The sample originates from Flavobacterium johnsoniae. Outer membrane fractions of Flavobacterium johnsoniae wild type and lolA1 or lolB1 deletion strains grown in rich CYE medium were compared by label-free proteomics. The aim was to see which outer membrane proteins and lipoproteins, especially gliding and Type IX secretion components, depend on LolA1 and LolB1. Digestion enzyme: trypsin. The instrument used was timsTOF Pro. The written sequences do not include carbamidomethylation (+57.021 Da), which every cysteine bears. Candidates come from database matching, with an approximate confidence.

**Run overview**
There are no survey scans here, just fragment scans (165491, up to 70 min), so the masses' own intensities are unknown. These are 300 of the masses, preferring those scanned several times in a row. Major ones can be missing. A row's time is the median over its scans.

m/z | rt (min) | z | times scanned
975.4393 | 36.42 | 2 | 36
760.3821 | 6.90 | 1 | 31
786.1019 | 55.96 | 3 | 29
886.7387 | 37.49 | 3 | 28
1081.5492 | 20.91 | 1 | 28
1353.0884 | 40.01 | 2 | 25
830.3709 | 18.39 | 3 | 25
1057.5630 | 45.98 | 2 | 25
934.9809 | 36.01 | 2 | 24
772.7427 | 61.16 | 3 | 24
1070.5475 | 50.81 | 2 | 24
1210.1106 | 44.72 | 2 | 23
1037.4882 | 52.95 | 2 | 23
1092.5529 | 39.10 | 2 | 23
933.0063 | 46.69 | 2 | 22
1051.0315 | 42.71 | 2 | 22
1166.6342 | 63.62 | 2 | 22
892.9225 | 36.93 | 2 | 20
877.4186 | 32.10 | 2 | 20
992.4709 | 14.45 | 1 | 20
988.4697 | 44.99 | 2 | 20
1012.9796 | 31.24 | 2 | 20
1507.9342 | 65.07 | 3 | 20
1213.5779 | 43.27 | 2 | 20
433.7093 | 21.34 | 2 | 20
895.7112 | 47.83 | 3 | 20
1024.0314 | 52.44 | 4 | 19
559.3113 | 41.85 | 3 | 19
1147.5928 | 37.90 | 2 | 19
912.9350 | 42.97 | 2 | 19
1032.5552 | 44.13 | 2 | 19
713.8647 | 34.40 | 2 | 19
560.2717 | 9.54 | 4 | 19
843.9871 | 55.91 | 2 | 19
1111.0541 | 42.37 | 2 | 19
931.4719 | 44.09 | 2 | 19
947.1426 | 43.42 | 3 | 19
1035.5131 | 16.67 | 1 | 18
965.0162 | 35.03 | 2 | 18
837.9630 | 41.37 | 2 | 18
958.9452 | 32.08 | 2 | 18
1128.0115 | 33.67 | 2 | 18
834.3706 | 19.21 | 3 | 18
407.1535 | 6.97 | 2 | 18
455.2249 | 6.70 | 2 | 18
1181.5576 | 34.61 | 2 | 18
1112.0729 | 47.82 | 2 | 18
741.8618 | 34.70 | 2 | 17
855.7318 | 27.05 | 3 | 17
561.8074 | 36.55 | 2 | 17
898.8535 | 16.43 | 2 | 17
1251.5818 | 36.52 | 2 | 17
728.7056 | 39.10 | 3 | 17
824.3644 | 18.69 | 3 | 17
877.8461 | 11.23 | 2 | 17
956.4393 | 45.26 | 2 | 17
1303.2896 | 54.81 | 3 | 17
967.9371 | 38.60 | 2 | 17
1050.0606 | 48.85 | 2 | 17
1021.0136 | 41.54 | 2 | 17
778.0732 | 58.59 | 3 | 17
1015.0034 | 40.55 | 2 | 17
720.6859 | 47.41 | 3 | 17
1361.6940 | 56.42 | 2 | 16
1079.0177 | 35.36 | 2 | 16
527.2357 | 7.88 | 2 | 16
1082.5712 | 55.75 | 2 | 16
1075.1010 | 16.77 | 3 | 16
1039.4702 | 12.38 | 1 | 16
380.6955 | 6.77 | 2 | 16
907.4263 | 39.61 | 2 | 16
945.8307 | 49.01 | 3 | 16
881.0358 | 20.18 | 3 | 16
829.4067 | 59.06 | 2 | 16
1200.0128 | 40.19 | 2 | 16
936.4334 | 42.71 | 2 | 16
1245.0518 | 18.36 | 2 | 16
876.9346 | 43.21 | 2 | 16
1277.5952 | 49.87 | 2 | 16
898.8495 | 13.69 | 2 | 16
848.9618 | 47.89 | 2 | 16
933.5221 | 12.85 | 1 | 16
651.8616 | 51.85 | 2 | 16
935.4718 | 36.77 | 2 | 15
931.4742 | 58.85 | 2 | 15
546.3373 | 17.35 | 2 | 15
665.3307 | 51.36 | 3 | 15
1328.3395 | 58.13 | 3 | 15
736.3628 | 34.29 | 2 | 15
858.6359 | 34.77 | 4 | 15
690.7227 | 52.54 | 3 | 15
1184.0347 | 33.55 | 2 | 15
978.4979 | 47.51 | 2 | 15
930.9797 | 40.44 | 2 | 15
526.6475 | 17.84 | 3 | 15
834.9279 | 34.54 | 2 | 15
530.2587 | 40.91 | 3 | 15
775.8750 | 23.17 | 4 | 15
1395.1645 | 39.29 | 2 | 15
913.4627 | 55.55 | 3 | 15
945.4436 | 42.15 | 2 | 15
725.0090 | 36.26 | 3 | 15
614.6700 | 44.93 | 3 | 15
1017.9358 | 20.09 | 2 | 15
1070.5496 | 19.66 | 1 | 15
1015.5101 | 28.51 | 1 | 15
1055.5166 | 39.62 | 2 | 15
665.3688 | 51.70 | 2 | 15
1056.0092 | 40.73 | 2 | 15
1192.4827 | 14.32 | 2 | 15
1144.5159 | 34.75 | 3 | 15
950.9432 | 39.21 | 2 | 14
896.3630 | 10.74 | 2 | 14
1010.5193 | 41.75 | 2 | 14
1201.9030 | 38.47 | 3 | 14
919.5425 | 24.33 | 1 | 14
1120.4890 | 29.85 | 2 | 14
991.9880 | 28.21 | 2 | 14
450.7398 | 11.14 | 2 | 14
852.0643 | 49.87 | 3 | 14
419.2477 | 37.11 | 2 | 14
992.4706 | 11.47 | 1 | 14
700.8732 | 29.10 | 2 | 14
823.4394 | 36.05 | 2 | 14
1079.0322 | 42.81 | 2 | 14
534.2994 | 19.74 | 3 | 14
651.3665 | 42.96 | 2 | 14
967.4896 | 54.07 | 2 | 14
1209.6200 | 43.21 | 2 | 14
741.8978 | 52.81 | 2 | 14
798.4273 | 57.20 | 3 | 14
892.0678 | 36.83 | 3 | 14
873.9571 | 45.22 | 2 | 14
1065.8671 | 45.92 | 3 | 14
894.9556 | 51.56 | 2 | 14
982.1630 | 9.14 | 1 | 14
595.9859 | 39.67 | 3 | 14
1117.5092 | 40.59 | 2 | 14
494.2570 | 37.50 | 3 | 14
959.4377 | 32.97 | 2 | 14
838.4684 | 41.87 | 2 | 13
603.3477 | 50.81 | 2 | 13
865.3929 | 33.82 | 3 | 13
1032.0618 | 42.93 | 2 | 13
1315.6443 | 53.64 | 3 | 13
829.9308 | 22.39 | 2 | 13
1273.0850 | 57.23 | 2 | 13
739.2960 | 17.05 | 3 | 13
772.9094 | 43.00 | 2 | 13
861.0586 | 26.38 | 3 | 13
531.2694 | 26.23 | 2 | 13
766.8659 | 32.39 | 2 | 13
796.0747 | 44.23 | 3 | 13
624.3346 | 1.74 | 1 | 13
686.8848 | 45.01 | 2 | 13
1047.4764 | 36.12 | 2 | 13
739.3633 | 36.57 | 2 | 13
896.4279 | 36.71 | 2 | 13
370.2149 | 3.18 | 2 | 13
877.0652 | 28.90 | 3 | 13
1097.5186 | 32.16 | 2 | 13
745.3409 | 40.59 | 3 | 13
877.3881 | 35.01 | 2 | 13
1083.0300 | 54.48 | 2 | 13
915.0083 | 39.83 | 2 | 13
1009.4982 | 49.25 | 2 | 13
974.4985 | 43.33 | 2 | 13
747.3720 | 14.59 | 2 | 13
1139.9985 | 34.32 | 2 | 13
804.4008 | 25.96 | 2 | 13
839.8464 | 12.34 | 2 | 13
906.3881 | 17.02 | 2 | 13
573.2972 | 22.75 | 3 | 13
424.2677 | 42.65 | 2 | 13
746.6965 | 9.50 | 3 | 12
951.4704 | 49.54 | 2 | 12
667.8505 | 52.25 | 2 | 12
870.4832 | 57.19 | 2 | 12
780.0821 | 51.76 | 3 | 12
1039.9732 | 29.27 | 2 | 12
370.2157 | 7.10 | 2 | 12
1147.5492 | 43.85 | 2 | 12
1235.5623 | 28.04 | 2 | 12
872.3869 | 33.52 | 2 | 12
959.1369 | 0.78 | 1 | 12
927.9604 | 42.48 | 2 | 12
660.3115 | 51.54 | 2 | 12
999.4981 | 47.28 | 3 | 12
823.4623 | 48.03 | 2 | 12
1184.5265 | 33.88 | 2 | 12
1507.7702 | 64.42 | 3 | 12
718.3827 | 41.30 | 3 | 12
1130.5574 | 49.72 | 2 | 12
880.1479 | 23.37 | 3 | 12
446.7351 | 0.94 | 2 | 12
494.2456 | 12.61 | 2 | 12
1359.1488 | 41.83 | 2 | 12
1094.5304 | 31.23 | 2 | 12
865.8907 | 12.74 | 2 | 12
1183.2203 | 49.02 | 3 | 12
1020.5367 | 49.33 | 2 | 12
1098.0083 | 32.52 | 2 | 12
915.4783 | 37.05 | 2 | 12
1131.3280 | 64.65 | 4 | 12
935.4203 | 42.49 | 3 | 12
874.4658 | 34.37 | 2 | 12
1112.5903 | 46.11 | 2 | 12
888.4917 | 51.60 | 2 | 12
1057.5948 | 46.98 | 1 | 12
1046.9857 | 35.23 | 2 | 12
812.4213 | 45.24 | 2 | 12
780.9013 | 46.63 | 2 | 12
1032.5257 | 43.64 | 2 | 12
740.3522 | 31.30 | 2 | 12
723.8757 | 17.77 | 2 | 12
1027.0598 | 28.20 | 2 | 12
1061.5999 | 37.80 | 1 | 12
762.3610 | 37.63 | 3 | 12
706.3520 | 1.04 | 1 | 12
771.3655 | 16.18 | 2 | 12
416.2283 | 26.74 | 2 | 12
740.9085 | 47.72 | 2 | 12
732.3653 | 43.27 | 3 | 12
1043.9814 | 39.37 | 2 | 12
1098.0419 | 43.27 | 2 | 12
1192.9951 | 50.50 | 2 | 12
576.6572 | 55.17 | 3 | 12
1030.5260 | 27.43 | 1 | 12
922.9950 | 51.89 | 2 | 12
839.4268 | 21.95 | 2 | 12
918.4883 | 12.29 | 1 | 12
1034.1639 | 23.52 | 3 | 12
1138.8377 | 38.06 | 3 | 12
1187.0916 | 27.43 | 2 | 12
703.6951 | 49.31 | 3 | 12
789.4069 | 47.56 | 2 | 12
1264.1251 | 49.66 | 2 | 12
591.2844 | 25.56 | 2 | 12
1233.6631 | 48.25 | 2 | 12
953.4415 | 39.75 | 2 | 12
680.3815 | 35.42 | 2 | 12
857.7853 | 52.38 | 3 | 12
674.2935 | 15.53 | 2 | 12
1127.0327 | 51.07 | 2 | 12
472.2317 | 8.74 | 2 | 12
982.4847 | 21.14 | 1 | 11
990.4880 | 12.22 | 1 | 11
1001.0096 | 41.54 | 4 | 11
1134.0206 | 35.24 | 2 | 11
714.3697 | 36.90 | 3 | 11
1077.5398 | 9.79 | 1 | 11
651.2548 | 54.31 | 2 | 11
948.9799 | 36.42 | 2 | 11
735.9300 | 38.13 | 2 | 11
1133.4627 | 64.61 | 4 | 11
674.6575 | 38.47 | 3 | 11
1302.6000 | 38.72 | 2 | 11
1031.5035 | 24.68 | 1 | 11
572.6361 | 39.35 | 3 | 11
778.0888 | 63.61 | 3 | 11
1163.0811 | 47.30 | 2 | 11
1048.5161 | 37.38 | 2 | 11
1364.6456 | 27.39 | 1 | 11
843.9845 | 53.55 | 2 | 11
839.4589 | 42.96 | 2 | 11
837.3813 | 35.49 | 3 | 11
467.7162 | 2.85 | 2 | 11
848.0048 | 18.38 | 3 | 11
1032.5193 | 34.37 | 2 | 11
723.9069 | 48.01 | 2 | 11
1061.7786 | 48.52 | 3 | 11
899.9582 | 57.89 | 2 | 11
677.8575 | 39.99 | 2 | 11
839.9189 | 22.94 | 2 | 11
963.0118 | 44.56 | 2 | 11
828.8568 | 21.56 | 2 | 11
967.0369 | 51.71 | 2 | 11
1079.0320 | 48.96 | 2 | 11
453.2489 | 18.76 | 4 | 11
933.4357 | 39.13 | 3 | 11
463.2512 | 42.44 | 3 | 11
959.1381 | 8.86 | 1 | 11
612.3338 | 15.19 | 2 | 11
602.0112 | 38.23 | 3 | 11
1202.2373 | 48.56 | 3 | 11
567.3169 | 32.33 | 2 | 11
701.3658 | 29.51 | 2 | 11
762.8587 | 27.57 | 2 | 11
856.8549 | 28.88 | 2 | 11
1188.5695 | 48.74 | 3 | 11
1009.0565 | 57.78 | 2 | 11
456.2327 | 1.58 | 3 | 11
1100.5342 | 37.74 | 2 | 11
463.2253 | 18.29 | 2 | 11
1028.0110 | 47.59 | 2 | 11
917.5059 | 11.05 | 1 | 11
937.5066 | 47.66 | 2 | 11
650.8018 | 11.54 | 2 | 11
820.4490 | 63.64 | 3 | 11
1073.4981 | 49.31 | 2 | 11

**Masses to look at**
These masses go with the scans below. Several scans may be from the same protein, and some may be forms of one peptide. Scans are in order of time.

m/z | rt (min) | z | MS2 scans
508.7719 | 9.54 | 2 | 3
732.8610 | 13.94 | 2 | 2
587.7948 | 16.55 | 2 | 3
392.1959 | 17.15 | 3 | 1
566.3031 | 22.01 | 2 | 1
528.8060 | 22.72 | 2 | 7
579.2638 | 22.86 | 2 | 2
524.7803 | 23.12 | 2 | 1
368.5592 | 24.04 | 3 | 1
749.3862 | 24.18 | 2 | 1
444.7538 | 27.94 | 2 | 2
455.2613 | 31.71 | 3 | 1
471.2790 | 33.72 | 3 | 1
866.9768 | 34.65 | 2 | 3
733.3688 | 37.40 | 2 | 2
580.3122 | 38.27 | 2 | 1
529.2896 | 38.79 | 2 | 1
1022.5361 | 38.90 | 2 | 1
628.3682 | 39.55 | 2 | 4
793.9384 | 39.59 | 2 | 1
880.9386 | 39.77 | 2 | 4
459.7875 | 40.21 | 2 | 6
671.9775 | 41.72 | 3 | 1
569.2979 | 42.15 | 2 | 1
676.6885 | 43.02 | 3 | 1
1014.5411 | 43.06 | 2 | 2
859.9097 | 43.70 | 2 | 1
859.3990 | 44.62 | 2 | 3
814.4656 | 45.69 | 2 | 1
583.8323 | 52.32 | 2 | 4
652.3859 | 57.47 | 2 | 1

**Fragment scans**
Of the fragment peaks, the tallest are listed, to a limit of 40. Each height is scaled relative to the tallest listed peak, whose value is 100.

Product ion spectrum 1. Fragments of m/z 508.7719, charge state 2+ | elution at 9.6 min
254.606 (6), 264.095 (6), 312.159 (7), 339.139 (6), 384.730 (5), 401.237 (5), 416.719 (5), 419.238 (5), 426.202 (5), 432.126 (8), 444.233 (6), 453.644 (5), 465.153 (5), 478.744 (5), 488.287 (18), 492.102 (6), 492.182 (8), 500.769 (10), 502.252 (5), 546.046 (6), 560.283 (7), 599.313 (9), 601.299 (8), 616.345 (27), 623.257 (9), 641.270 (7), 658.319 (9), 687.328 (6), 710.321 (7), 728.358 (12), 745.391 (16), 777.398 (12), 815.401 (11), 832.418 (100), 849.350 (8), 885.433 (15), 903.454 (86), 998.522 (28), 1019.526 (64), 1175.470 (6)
First choice: IASEQGNAVK, 99%
Protein: Two component, sigma54 specific, transcriptional regulator, Fis family (Fjoh_5047, A5F9S0)
Peak assignments: {"488.29": "y5", "616.35": "y6", "745.39": "y7", "832.42": "y8", "416.72": "y8²⁺", "903.45": "y9", "599.31": "y6-NH3", "728.36": "y7-NH3", "815.40": "y8-NH3", "885.43": "y9-H2O"}

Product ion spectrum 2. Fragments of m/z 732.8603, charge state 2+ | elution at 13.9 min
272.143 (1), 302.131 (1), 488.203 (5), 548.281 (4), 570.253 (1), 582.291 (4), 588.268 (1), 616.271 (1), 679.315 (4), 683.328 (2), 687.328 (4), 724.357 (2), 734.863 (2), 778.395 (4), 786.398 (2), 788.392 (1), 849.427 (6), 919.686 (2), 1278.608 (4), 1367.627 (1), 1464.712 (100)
First choice: VSDADKAVMSQSAR, 99%
Protein: histidine kinase (Fjoh_2316, A5FHH5)
Peak assignments: {"548.28": "y5", "679.32": "y6", "778.40": "y7", "849.43": "y8", "582.29": "y11²⁺", "1278.61": "y12", "683.33": "y13²⁺", "302.13": "b3", "488.20": "b5", "687.33": "b7", "786.40": "b8", "724.36": "parent-NH3²⁺", "1464.71": "parent"}

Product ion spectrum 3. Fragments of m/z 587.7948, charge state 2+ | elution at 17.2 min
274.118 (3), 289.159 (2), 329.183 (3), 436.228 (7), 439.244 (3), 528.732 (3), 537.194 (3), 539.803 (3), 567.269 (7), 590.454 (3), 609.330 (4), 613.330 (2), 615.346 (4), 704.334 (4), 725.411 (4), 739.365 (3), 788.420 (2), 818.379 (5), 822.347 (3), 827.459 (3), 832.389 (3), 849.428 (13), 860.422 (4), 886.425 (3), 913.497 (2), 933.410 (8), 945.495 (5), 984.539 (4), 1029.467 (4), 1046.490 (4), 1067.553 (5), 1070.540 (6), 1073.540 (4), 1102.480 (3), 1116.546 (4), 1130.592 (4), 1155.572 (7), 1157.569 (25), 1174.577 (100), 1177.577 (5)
First choice: KLDNHMFGGR, 99%
Protein: histidine kinase (Fjoh_2316, A5FHH5)
Peak assignments: {"289.16": "y3", "436.23": "y4", "567.27": "y5", "704.33": "y6", "818.38": "y7", "933.41": "y8", "1046.49": "y9", "739.37": "b6", "886.43": "b7", "1029.47": "y9-NH3"}

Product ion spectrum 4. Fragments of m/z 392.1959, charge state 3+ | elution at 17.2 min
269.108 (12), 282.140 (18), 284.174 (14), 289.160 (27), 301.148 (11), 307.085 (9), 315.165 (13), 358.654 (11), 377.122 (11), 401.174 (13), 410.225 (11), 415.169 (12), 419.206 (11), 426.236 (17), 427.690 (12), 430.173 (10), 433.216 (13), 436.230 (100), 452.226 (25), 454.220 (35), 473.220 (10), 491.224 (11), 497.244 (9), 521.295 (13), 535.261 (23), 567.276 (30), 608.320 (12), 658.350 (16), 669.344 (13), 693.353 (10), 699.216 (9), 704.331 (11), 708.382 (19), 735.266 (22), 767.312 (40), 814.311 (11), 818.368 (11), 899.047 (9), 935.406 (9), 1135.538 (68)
Same neutral mass as scan 3, at another charge and at about the same time. Recurring here: scan 3's y3, y4, y5, y6 and y7.
First choice: KLDNHMFGGR, 99%
Protein: histidine kinase (Fjoh_2316, A5FHH5)
Peak assignments: {"289.16": "y3", "436.23": "y4", "567.28": "y5", "704.33": "y6", "818.37": "y7", "608.32": "b5", "419.21": "y4-NH3", "401.17": "y7-NH3²⁺"}

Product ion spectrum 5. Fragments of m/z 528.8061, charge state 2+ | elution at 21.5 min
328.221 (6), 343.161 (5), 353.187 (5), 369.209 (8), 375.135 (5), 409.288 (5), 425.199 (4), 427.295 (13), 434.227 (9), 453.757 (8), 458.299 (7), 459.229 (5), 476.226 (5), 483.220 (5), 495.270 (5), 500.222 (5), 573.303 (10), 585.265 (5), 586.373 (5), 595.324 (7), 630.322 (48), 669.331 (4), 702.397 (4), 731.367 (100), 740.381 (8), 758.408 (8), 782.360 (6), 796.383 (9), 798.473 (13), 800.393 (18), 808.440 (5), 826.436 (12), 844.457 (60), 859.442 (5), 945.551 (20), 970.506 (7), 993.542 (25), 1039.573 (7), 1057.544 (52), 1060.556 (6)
First choice: VLITGPNGTGK, 90%
Protein: Two component, sigma54 specific, transcriptional regulator, Fis family (Fjoh_5047, A5F9S0)
Peak assignments: {"573.30": "y6", "630.32": "y7", "731.37": "y8", "844.46": "y9", "427.30": "b4", "459.23": "y5-NH3", "826.44": "y9-H2O", "409.29": "b4-H2O"}

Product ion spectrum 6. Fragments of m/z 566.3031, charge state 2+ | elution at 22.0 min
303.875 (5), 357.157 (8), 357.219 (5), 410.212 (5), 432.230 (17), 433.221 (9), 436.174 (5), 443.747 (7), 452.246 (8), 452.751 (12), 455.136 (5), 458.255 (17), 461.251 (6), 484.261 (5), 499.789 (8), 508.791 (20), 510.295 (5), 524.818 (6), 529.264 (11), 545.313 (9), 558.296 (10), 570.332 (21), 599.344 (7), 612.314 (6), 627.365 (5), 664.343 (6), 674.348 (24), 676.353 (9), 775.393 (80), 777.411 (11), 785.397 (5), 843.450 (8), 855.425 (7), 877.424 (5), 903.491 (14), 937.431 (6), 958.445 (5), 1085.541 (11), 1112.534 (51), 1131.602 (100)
First choice: DLKTEIAEGR, 99%
Protein: Two component, sigma54 specific, transcriptional regulator, Fis family (Fjoh_5047, A5F9S0)
Peak assignments: {"545.31": "y5", "674.35": "y6", "775.39": "y7", "903.49": "y8", "452.25": "y8²⁺", "508.79": "y9²⁺", "357.22": "b3", "458.26": "b4", "499.79": "y9-H2O²⁺", "1131.60": "parent"}

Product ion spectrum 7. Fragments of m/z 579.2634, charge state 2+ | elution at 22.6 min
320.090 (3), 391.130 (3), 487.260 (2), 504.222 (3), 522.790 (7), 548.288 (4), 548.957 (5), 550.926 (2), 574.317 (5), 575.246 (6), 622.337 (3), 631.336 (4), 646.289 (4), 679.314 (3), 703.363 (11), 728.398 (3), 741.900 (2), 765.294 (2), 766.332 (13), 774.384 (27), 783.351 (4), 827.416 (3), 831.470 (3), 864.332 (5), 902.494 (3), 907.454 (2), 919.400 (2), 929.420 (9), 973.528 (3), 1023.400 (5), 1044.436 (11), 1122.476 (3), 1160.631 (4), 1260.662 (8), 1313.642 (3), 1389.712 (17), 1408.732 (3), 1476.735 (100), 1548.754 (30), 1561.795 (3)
First choice: IDYSDNQFR, 90%
Protein: histidine kinase (Fjoh_2316, A5FHH5)
Peak assignments: {"679.31": "y5", "929.42": "y7", "1044.44": "y8"}

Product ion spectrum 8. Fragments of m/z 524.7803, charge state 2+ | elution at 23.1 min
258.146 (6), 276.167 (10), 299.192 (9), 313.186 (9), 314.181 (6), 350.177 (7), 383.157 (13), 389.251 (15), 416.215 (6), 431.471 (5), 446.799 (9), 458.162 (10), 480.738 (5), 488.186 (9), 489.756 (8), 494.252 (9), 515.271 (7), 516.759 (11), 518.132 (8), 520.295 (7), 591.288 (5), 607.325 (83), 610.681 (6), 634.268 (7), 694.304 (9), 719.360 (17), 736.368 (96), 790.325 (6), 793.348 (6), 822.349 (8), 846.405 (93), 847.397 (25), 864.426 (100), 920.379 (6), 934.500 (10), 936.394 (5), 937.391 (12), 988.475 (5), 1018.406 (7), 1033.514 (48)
First choice: ALQESMITR, 99%
Protein: Two component, sigma54 specific, transcriptional regulator, Fis family (Fjoh_5047, A5F9S0)
Peak assignments: {"276.17": "y2", "389.25": "y3", "520.30": "y4", "607.33": "y5", "736.37": "y6", "864.43": "y7", "313.19": "b3", "847.40": "y7-NH3"}

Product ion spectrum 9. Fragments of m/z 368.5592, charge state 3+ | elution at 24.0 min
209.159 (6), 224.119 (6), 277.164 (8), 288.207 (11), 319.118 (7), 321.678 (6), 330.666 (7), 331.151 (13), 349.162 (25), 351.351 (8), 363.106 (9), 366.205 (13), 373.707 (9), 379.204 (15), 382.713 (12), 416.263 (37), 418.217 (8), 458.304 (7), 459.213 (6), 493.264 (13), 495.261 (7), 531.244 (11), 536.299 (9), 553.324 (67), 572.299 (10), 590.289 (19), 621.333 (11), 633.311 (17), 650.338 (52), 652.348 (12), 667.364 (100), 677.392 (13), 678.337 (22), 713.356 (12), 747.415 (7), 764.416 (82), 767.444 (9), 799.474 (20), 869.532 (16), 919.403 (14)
First choice: ILLPNHQIR, 99%
Protein: histidine kinase (Fjoh_2316, A5FHH5)
Peak assignments: {"288.21": "y2", "416.26": "y3", "553.32": "y4", "277.16": "y4²⁺", "667.36": "y5", "764.42": "y6", "382.71": "y6²⁺", "536.30": "y4-NH3", "650.34": "y5-NH3", "349.16": "int PNH"}

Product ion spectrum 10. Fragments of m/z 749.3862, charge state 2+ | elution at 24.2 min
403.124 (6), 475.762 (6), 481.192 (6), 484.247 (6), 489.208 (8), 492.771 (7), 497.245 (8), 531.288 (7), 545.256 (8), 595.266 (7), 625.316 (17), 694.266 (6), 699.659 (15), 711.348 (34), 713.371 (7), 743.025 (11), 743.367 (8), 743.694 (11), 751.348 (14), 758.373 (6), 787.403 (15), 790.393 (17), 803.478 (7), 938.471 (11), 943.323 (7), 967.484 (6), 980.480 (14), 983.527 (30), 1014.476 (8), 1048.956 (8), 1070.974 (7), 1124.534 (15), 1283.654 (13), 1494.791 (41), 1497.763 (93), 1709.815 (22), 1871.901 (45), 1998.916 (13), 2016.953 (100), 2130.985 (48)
First choice: LTADNPVQQENLR, 90%
Protein: histidine kinase (Fjoh_2316, A5FHH5)
Peak assignments: {"531.29": "y4", "787.40": "y6", "983.53": "y8", "967.48": "b9", "595.27": "b6-NH3", "1497.76": "parent"}

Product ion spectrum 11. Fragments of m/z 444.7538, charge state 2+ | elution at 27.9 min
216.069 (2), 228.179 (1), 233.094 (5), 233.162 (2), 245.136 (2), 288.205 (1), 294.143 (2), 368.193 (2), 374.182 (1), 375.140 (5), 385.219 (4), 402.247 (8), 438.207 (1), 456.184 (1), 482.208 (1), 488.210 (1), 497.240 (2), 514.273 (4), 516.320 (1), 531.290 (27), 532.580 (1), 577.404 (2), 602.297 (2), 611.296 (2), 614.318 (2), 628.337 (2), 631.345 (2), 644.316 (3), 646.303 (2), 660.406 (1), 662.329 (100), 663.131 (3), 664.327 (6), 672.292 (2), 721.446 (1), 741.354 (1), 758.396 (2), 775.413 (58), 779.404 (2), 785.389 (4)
First choice: ILMENIR, 99%
Protein: histidine kinase (Fjoh_2316, A5FHH5)
Peak assignments: {"288.21": "y2", "402.25": "y3", "531.29": "y4", "662.33": "y5", "775.41": "y6", "385.22": "y3-NH3", "644.32": "y5-H2O", "758.40": "y6-NH3"}

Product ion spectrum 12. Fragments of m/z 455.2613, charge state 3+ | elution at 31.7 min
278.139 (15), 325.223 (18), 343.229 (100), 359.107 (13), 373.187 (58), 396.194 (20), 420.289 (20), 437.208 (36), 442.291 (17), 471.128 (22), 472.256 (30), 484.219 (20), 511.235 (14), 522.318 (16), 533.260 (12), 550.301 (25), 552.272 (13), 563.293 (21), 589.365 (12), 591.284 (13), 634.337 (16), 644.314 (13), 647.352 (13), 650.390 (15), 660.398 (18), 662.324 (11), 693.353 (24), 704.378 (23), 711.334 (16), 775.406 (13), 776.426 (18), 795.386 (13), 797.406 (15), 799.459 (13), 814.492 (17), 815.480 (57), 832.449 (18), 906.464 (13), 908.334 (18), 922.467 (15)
First choice: LLGHEPGAFVPVK, 99%
Protein: histidine kinase (Fjoh_2316, A5FHH5)
Peak assignments: {"343.23": "y3", "589.37": "y5", "660.40": "y6", "814.49": "y8", "550.30": "b5", "647.35": "b6", "704.38": "b7", "775.41": "b8", "922.47": "b9", "325.22": "y3-H2O", "373.19": "int PGAF", "472.26": "int PGAFV"}

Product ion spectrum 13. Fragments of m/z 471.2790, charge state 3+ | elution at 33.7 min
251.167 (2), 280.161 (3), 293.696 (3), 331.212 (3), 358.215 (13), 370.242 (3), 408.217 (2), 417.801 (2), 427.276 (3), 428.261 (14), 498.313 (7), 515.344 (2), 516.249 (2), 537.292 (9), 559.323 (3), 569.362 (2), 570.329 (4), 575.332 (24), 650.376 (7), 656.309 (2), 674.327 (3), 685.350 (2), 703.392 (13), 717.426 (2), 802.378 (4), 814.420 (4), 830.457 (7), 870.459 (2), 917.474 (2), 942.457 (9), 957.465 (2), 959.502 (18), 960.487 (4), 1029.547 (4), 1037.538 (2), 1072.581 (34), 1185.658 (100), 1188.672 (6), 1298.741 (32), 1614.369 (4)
First choice: ILIIEDEAAIRR, 70%; else IIIIEDEAAIRR, 30%
These differ only by I and L, which have the same mass.
Protein: Two component, sigma54 specific, transcriptional regulator, Fis family (Fjoh_5047, A5F9S0)
Peak assignments (first sequence): {"515.34": "y4", "293.70": "y5²⁺", "358.22": "y6²⁺", "830.46": "y7", "959.50": "y8", "1072.58": "y9", "1185.66": "y10", "1298.74": "y11", "427.28": "y3-NH3", "498.31": "y4-NH3", "569.36": "y5-NH3", "942.46": "y8-NH3"}

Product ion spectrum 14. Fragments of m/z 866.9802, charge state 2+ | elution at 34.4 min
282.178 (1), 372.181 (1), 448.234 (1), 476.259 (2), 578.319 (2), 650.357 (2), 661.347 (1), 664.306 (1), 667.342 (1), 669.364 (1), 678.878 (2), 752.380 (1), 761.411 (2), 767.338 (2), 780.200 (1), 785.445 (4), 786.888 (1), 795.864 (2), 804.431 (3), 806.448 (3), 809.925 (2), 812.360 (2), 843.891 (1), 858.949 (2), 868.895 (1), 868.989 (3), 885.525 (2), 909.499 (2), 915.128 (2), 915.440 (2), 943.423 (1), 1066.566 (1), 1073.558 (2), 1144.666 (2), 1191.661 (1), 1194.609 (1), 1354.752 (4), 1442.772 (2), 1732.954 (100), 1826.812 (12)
First choice: YSKPNTIPAISIDSVK, 90%
Protein: histidine kinase (Fjoh_2316, A5FHH5)
Peak assignments: {"448.23": "y4", "1354.75": "y13", "785.45": "y15²⁺", "476.26": "b4", "804.43": "b7", "669.36": "y13-NH3²⁺", "1732.95": "parent"}

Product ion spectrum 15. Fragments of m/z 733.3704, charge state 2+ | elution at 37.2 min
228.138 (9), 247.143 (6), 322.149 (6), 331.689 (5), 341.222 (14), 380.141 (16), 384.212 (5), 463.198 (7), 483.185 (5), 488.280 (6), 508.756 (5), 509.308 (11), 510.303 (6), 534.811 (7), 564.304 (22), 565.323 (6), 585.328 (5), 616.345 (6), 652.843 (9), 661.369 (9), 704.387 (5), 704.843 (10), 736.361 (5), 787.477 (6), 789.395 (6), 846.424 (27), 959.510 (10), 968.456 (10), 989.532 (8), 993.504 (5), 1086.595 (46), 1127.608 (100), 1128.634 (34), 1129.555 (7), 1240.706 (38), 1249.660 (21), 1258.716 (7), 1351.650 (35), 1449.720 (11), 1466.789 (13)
First choice: TDYPGTGIGLAICK, 90%
Protein: histidine kinase (Fjoh_2316, A5FHH5)
Peak assignments: {"661.37": "y6", "989.53": "y10", "1086.60": "y11", "1249.66": "y12", "380.14": "b3"}

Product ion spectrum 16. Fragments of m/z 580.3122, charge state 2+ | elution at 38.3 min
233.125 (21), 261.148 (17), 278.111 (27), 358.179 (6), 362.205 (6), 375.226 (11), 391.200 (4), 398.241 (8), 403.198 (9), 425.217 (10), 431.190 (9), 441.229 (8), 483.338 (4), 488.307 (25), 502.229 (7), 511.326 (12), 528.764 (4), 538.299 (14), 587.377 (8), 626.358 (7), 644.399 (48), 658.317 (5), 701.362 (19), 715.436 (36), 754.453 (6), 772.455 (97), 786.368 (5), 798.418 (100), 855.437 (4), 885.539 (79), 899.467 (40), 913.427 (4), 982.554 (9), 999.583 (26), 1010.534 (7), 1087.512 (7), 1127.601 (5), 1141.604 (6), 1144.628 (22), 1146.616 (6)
First choice: FLTPYIYSR, 99%
Protein: histidine kinase (Fjoh_2316, A5FHH5)
Peak assignments: {"425.22": "y3", "538.30": "y4", "701.36": "y5", "798.42": "y6", "899.47": "y7", "362.21": "b3", "391.20": "y6-NH3²⁺", "441.23": "y7-H2O²⁺"}

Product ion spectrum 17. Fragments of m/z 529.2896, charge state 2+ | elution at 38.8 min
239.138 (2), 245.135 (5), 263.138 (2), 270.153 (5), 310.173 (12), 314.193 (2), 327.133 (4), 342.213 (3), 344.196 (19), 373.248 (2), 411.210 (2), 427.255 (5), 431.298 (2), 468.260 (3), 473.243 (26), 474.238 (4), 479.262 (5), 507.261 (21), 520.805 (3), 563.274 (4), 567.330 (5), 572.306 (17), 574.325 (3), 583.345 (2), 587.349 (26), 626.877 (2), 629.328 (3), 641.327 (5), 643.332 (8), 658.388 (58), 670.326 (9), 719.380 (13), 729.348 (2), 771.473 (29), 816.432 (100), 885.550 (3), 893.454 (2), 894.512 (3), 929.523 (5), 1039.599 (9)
First choice: QLPFVYYK, 99%
Protein: histidine kinase (Fjoh_2316, A5FHH5)
Peak assignments: {"310.17": "y2", "473.24": "y3", "572.31": "y4", "719.38": "y5", "816.43": "y6", "929.52": "y7", "468.26": "b4-H2O", "567.33": "b5-H2O", "893.45": "b7-H2O", "263.14": "int VY", "327.13": "int YY", "344.20": "int PFV", "507.26": "int PFVY", "670.33": "int PFVYY"}

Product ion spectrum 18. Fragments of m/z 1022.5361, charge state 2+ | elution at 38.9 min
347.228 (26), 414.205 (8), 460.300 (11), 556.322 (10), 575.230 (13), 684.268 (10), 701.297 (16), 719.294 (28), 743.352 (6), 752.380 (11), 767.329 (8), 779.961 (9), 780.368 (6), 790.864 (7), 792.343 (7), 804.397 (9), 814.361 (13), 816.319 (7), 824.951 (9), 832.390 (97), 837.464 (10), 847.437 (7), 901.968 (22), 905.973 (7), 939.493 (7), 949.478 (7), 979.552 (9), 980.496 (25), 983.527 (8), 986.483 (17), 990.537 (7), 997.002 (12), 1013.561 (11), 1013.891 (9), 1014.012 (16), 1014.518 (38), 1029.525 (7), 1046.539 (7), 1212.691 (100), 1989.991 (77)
First choice: IQEM(ox)SNIPLEEGQVIISK, 60%; else something unlisted, 40%
Protein: CcoQ/FixQ family Cbb3-type cytochrome c oxidase assembly chaperone (SAMN05444388_105282, A0A1M5P954), if the peptide is right
Peak assignments: {"347.23": "y3", "1212.69": "y11", "901.97": "y16²⁺", "719.29": "b6", "832.39": "b7", "701.30": "b6-H2O", "804.40": "a7", "990.54": "parent-CH4SO²⁺", "1014.01": "parent-NH3²⁺", "1014.52": "parent-NH3²⁺+i"}

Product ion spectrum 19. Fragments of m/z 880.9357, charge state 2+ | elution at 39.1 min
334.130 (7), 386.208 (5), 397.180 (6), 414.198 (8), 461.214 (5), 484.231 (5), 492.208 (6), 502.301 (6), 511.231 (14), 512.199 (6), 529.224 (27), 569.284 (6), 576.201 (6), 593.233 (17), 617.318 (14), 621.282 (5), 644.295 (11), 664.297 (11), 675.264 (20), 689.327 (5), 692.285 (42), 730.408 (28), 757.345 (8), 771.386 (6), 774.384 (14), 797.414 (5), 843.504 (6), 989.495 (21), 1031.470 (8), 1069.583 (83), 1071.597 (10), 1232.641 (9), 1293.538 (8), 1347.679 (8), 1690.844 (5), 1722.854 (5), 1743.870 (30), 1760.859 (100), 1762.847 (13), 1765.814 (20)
First choice: VNAEDYPEILDQNIK, 99%
Protein: histidine kinase (Fjoh_2316, A5FHH5)
Peak assignments: {"502.30": "y4", "617.32": "y5", "730.41": "y6", "843.50": "y7", "1069.58": "y9", "1232.64": "y10", "1347.68": "y11", "774.38": "y13²⁺", "414.20": "b4", "529.22": "b5", "692.29": "b6", "1031.47": "b9", "512.20": "b5-NH3", "675.26": "b6-NH3", "664.30": "a6", "1760.86": "parent"}

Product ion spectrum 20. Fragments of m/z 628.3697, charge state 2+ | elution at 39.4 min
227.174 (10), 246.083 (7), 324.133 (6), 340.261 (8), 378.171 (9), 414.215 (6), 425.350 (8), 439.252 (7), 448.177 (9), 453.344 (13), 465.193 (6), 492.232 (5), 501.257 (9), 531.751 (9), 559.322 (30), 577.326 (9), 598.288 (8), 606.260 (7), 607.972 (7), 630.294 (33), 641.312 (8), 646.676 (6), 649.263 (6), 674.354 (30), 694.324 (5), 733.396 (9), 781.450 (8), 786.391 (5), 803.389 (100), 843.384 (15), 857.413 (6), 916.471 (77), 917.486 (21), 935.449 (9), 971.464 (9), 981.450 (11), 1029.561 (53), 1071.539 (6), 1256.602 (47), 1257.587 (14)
First choice: ILIIEDEAAIR, 70%; else IIIIEDEAAIR, 30%
These differ only by I and L, which have the same mass.
Protein: Two component, sigma54 specific, transcriptional regulator, Fis family (Fjoh_5047, A5F9S0)
Peak assignments (first sequence): {"559.32": "y5", "674.35": "y6", "803.39": "y7", "916.47": "y8", "1029.56": "y9", "227.17": "b2", "340.26": "b3", "453.34": "b4", "425.35": "a4"}

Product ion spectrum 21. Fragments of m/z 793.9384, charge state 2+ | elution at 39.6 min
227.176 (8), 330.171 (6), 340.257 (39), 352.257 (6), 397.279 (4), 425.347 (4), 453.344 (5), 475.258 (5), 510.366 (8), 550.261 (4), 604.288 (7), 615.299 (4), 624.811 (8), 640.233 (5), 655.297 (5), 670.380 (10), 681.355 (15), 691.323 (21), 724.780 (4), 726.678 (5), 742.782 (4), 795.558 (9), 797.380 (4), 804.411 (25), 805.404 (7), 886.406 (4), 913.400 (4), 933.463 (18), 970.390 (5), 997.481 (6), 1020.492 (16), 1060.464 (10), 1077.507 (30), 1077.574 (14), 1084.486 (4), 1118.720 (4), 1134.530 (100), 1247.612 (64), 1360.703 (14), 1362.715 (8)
First choice: LIILGGSEISENDVK, 99%
Protein: Two component, sigma54 specific, transcriptional regulator, Fis family (Fjoh_5047, A5F9S0)
Peak assignments: {"475.26": "y4", "604.29": "y5", "691.32": "y6", "804.41": "y7", "933.46": "y8", "1020.49": "y9", "1077.51": "y10", "1134.53": "y11", "1247.61": "y12", "1360.70": "y13", "227.18": "b2", "340.26": "b3", "453.34": "b4", "510.37": "b5", "1060.46": "y10-NH3", "615.30": "y12-H2O²⁺", "425.35": "a4", "397.28": "int IILG"}

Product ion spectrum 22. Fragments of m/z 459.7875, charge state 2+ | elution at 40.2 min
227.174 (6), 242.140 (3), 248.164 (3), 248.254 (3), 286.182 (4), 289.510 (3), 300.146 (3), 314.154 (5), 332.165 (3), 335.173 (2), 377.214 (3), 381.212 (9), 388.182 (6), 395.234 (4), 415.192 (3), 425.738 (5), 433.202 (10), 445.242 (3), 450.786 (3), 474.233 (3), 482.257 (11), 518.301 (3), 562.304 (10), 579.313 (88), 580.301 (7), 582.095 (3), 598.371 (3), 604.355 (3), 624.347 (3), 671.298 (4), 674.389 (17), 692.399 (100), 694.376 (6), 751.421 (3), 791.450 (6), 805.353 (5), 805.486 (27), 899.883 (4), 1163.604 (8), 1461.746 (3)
First choice: ILLPSFTK, 99%
Protein: SsrA-binding protein (SAMN05444388_11588, A0A1M5V1A7)
Peak assignments: {"248.16": "y2", "395.23": "y3", "482.26": "y4", "579.31": "y5", "692.40": "y6", "805.49": "y7", "227.17": "b2", "377.21": "y3-H2O", "674.39": "y6-H2O", "450.79": "parent-H2O²⁺", "445.24": "int LPSF"}

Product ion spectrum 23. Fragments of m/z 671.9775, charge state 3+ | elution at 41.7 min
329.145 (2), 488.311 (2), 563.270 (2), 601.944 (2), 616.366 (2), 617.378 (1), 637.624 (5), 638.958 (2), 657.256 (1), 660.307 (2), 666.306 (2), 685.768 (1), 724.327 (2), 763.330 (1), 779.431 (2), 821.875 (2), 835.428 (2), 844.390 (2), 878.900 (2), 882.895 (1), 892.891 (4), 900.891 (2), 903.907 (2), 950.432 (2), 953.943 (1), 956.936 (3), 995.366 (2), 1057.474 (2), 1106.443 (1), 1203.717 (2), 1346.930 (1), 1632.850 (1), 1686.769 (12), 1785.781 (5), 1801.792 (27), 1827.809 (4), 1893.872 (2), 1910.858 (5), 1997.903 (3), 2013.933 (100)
First choice: no peptide assigned

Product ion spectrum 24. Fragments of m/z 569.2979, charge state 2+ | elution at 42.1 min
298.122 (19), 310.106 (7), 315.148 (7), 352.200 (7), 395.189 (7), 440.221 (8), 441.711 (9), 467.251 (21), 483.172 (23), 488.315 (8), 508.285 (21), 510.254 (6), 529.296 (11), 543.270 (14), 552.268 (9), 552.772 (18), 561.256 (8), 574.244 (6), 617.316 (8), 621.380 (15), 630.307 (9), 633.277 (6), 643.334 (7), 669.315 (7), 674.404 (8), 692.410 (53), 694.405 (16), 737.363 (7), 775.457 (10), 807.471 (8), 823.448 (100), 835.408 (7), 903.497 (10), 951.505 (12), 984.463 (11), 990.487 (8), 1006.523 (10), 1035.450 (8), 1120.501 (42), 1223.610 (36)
First choice: WQMAIIGYR, 99%
Protein: SsrA-binding protein (SAMN05444388_11588, A0A1M5V1A7)
Peak assignments: {"508.29": "y4", "621.38": "y5", "692.41": "y6", "823.45": "y7", "951.51": "y8", "315.15": "b2", "630.31": "b5", "298.12": "b2-NH3"}

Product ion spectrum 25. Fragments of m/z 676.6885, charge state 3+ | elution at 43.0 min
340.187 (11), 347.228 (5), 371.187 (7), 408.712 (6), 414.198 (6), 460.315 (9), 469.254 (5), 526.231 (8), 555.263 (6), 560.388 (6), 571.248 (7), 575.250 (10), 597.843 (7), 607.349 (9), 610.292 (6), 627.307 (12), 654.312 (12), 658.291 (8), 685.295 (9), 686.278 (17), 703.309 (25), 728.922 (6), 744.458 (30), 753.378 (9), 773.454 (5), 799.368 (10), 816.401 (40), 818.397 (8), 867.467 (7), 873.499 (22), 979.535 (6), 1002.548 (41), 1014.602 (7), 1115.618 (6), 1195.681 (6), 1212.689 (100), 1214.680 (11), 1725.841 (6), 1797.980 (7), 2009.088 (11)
First choice: IQEMSNIPLEEGQVIISK, 90%
Protein: CcoQ/FixQ family Cbb3-type cytochrome c oxidase assembly chaperone (SAMN05444388_105282, A0A1M5P954)
Peak assignments: {"347.23": "y3", "460.32": "y4", "744.46": "y7", "873.50": "y8", "1002.55": "y9", "1115.62": "y10", "1212.69": "y11", "371.19": "b3", "703.31": "b6", "816.40": "b7", "597.84": "y11-H2O²⁺", "571.25": "b5-H2O", "685.30": "b6-H2O", "686.28": "b6-NH3", "799.37": "b7-NH3", "340.19": "int PLE", "414.20": "int EGQV", "654.31": "int PLEEGQ"}

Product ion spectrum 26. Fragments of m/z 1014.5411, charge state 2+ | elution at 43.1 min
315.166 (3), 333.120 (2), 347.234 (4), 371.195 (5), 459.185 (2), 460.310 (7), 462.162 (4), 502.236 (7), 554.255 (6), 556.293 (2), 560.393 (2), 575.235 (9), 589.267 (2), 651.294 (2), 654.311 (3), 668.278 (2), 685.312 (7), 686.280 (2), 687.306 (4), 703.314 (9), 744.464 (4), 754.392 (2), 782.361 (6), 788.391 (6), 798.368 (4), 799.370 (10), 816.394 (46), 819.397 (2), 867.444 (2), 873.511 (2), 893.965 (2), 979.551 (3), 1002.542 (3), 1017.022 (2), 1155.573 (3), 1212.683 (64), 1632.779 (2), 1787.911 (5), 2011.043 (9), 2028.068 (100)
Same neutral mass as scan 25, at another charge and at about the same time. Recurring here: scan 25's b6, b7, y3, y4, y7, y8, y9 and y11.
First choice: IQEMSNIPLEEGQVIISK, 99%
Protein: CcoQ/FixQ family Cbb3-type cytochrome c oxidase assembly chaperone (SAMN05444388_105282, A0A1M5P954)
Peak assignments: {"347.23": "y3", "460.31": "y4", "744.46": "y7", "873.51": "y8", "1002.54": "y9", "1212.68": "y11", "893.97": "y16²⁺", "371.20": "b3", "502.24": "b4", "589.27": "b5", "703.31": "b6", "816.39": "b7", "1155.57": "b10", "686.28": "b6-NH3", "798.37": "b7-H2O", "799.37": "b7-NH3", "2028.07": "parent", "315.17": "int SNI", "654.31": "int PLEEGQ"}

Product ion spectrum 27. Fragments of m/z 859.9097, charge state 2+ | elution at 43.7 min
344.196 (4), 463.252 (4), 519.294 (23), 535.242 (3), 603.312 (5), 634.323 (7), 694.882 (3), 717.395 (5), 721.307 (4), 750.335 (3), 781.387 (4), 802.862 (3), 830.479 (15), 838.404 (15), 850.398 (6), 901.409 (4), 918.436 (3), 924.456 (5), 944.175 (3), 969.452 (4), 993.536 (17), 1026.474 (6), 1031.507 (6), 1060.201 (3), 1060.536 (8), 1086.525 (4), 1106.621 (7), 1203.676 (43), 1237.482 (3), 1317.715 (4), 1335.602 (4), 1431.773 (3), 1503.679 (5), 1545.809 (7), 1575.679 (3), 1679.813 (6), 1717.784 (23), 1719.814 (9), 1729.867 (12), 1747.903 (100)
First choice: ITFTDNGMGFDPQFK with an M+1 precursor, 85%; else something unlisted, 15%
Protein: histidine kinase (Fjoh_2316, A5FHH5)
Peak assignments: {"519.29": "y4", "634.32": "y5", "781.39": "y6", "838.40": "y7", "969.45": "y8", "1026.47": "y9", "1503.68": "y13", "802.86": "y14²⁺", "463.25": "b4", "344.20": "b3-H2O", "850.40": "parent-H2O²⁺", "1717.78": "parent"}

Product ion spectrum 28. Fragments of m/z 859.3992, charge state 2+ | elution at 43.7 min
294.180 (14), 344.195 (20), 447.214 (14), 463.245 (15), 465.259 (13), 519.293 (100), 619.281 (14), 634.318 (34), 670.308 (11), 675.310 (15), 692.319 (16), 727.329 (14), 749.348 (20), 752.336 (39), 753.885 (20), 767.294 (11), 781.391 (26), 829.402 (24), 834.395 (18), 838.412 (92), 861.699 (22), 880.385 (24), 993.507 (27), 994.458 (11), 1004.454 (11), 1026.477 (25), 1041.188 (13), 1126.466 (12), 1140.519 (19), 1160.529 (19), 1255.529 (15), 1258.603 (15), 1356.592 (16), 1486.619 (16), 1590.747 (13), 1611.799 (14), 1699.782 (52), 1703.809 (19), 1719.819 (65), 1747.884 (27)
First choice: ITFTDNGMGFDPQFK, 99%
Protein: histidine kinase (Fjoh_2316, A5FHH5)
Peak assignments: {"294.18": "y2", "519.29": "y4", "634.32": "y5", "781.39": "y6", "838.41": "y7", "1026.48": "y9", "1140.52": "y10", "1255.53": "y11", "1356.59": "y12", "752.34": "y13²⁺", "692.32": "b6", "749.35": "b7", "880.39": "b8", "619.28": "y11-H2O²⁺", "1486.62": "y13-NH3", "344.20": "b3-H2O", "675.31": "b6-NH3"}

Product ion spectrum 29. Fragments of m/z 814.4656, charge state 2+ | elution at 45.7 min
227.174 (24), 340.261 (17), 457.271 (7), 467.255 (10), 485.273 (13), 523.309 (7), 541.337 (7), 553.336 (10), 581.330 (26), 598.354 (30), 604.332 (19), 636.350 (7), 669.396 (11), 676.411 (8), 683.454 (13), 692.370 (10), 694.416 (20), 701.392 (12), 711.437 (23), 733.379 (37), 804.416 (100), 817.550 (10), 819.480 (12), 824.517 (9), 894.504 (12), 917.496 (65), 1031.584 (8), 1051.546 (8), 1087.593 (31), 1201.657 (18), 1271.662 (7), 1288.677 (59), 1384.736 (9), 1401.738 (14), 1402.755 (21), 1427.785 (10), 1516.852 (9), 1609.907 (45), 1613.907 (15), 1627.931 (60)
First choice: LLISNGLIAESEAIGK, 99%
Protein: histidine kinase (Fjoh_2316, A5FHH5)
Peak assignments: {"604.33": "y6", "733.38": "y7", "804.42": "y8", "917.50": "y9", "1087.59": "y11", "1201.66": "y12", "1288.68": "y13", "1401.74": "y14", "701.39": "y14²⁺", "227.17": "b2", "340.26": "b3", "541.34": "b5", "598.35": "b6", "711.44": "b7", "824.52": "b8", "1271.66": "y13-NH3", "1384.74": "y14-NH3", "692.37": "y14-H2O²⁺", "581.33": "b6-NH3", "694.42": "b7-NH3", "1627.93": "parent"}

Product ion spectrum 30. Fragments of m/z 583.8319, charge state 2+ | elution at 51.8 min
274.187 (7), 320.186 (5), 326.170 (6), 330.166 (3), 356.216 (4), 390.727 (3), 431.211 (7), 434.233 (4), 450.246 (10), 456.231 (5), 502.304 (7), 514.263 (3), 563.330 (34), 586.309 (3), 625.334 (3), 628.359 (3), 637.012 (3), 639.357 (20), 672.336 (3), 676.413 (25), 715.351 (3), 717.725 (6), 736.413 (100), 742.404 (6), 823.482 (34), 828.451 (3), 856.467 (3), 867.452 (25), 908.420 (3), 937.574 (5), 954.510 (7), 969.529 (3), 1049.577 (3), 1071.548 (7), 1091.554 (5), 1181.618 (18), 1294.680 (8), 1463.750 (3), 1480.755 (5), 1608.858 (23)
First choice: ETIFILFQR, 99%
Protein: histidine kinase (Fjoh_2316, A5FHH5)
Peak assignments: {"450.25": "y3", "563.33": "y4", "676.41": "y5", "823.48": "y6", "326.17": "b3-H2O", "502.30": "int ILFQ"}

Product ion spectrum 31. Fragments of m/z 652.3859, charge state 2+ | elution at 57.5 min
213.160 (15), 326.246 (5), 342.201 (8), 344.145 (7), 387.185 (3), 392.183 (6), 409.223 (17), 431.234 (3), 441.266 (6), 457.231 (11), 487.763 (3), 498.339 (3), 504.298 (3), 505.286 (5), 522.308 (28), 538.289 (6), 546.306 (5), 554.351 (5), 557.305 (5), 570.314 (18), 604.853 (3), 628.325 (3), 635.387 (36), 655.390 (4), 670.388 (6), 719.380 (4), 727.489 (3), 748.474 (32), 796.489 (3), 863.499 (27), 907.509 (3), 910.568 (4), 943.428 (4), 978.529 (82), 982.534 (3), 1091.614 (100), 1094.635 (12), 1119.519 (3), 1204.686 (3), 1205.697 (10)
First choice: VLIDDLLLFSR, 99%
Protein: histidine kinase (Fjoh_2316, A5FHH5)
Peak assignments: {"409.22": "y3", "522.31": "y4", "635.39": "y5", "748.47": "y6", "863.50": "y7", "978.53": "y8", "1091.61": "y9", "546.31": "y9²⁺", "1204.69": "y10", "213.16": "b2", "326.25": "b3", "441.27": "b4", "504.30": "y4-H2O", "505.29": "y4-NH3", "538.29": "b5-H2O", "342.20": "int LID", "344.15": "int IDD", "457.23": "int LIDD"}

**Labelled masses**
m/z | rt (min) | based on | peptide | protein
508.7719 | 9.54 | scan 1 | IASEQGNAVK | Two component, sigma54 specific, transcriptional regulator, Fis family (A5F9S0)
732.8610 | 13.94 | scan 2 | VSDADKAVMSQSAR | histidine kinase (A5FHH5)
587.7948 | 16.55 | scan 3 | KLDNHMFGGR | histidine kinase (A5FHH5)
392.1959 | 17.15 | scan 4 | KLDNHMFGGR | histidine kinase (A5FHH5)
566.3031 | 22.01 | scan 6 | DLKTEIAEGR | Two component, sigma54 specific, transcriptional regulator, Fis family (A5F9S0)
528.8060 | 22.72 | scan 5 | VLITGPNGTGK | Two component, sigma54 specific, transcriptional regulator, Fis family (A5F9S0)
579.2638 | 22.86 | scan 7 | IDYSDNQFR | histidine kinase (A5FHH5)
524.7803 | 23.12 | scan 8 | ALQESMITR | Two component, sigma54 specific, transcriptional regulator, Fis family (A5F9S0)
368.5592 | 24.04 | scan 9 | ILLPNHQIR | histidine kinase (A5FHH5)
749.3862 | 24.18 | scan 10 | LTADNPVQQENLR | histidine kinase (A5FHH5)
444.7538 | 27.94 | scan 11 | ILMENIR | histidine kinase (A5FHH5)
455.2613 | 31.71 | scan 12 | LLGHEPGAFVPVK | histidine kinase (A5FHH5)
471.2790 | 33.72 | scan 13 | ILIIEDEAAIRR (I or L uncertain) | Two component, sigma54 specific, transcriptional regulator, Fis family (A5F9S0)
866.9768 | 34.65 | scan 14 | YSKPNTIPAISIDSVK | histidine kinase (A5FHH5)
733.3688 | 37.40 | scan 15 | TDYPGTGIGLAICK | histidine kinase (A5FHH5)
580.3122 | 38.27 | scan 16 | FLTPYIYSR | histidine kinase (A5FHH5)
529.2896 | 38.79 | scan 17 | QLPFVYYK | histidine kinase (A5FHH5)
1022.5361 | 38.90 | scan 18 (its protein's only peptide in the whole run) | IQEM(ox)SNIPLEEGQVIISK (uncertain) | CcoQ/FixQ family Cbb3-type cytochrome c oxidase assembly chaperone (A0A1M5P954), if the peptide is right (rests on one peptide)
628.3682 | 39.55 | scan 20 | ILIIEDEAAIR (I or L uncertain) | Two component, sigma54 specific, transcriptional regulator, Fis family (A5F9S0)
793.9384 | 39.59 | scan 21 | LIILGGSEISENDVK | Two component, sigma54 specific, transcriptional regulator, Fis family (A5F9S0)
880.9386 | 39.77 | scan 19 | VNAEDYPEILDQNIK | histidine kinase (A5FHH5)
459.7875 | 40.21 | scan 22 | ILLPSFTK | SsrA-binding protein (A0A1M5V1A7)
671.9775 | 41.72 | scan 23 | unassigned | -
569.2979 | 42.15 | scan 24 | WQMAIIGYR | SsrA-binding protein (A0A1M5V1A7)
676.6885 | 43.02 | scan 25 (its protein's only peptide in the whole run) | IQEMSNIPLEEGQVIISK | CcoQ/FixQ family Cbb3-type cytochrome c oxidase assembly chaperone (A0A1M5P954) (rests on one peptide)
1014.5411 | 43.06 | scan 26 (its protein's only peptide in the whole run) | IQEMSNIPLEEGQVIISK | CcoQ/FixQ family Cbb3-type cytochrome c oxidase assembly chaperone (A0A1M5P954) (rests on one peptide)
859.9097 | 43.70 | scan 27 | ITFTDNGMGFDPQFK with an M+1 precursor | histidine kinase (A5FHH5)
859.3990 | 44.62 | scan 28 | ITFTDNGMGFDPQFK | histidine kinase (A5FHH5)
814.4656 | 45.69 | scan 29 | LLISNGLIAESEAIGK | histidine kinase (A5FHH5)
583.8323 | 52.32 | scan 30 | ETIFILFQR | histidine kinase (A5FHH5)
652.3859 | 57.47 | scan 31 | VLIDDLLLFSR | histidine kinase (A5FHH5)

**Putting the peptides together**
- Scans 1, 5, 6, 8, 13, 20 and 21: 7 peptides of Two component, sigma54 specific, transcriptional regulator, Fis family (Fjoh_5047, A5F9S0). These scans cover residues 4-15, 165-175, 256-264, 284-293, 330-339 and 368-382 of its 387 residues.
- Scans 2, 3, 4, 7, 9, 10, 11, 12, 14, 15, 16, 17, 19, 27, 28, 29, 30 and 31: 16 peptides of histidine kinase (Fjoh_2316, A5FHH5). These scans cover residues 80-88, 101-113, 142-158, 222-237, 250-271, 298-314, 388-401, 416-426, 490-520, 525-548 and 553-566 of its 594 residues.
- Scans 22 and 24: 2 peptides of SsrA-binding protein (SAMN05444388_11588, A0A1M5V1A7). These scans cover residues 11-18 and 29-37 of its 47 residues.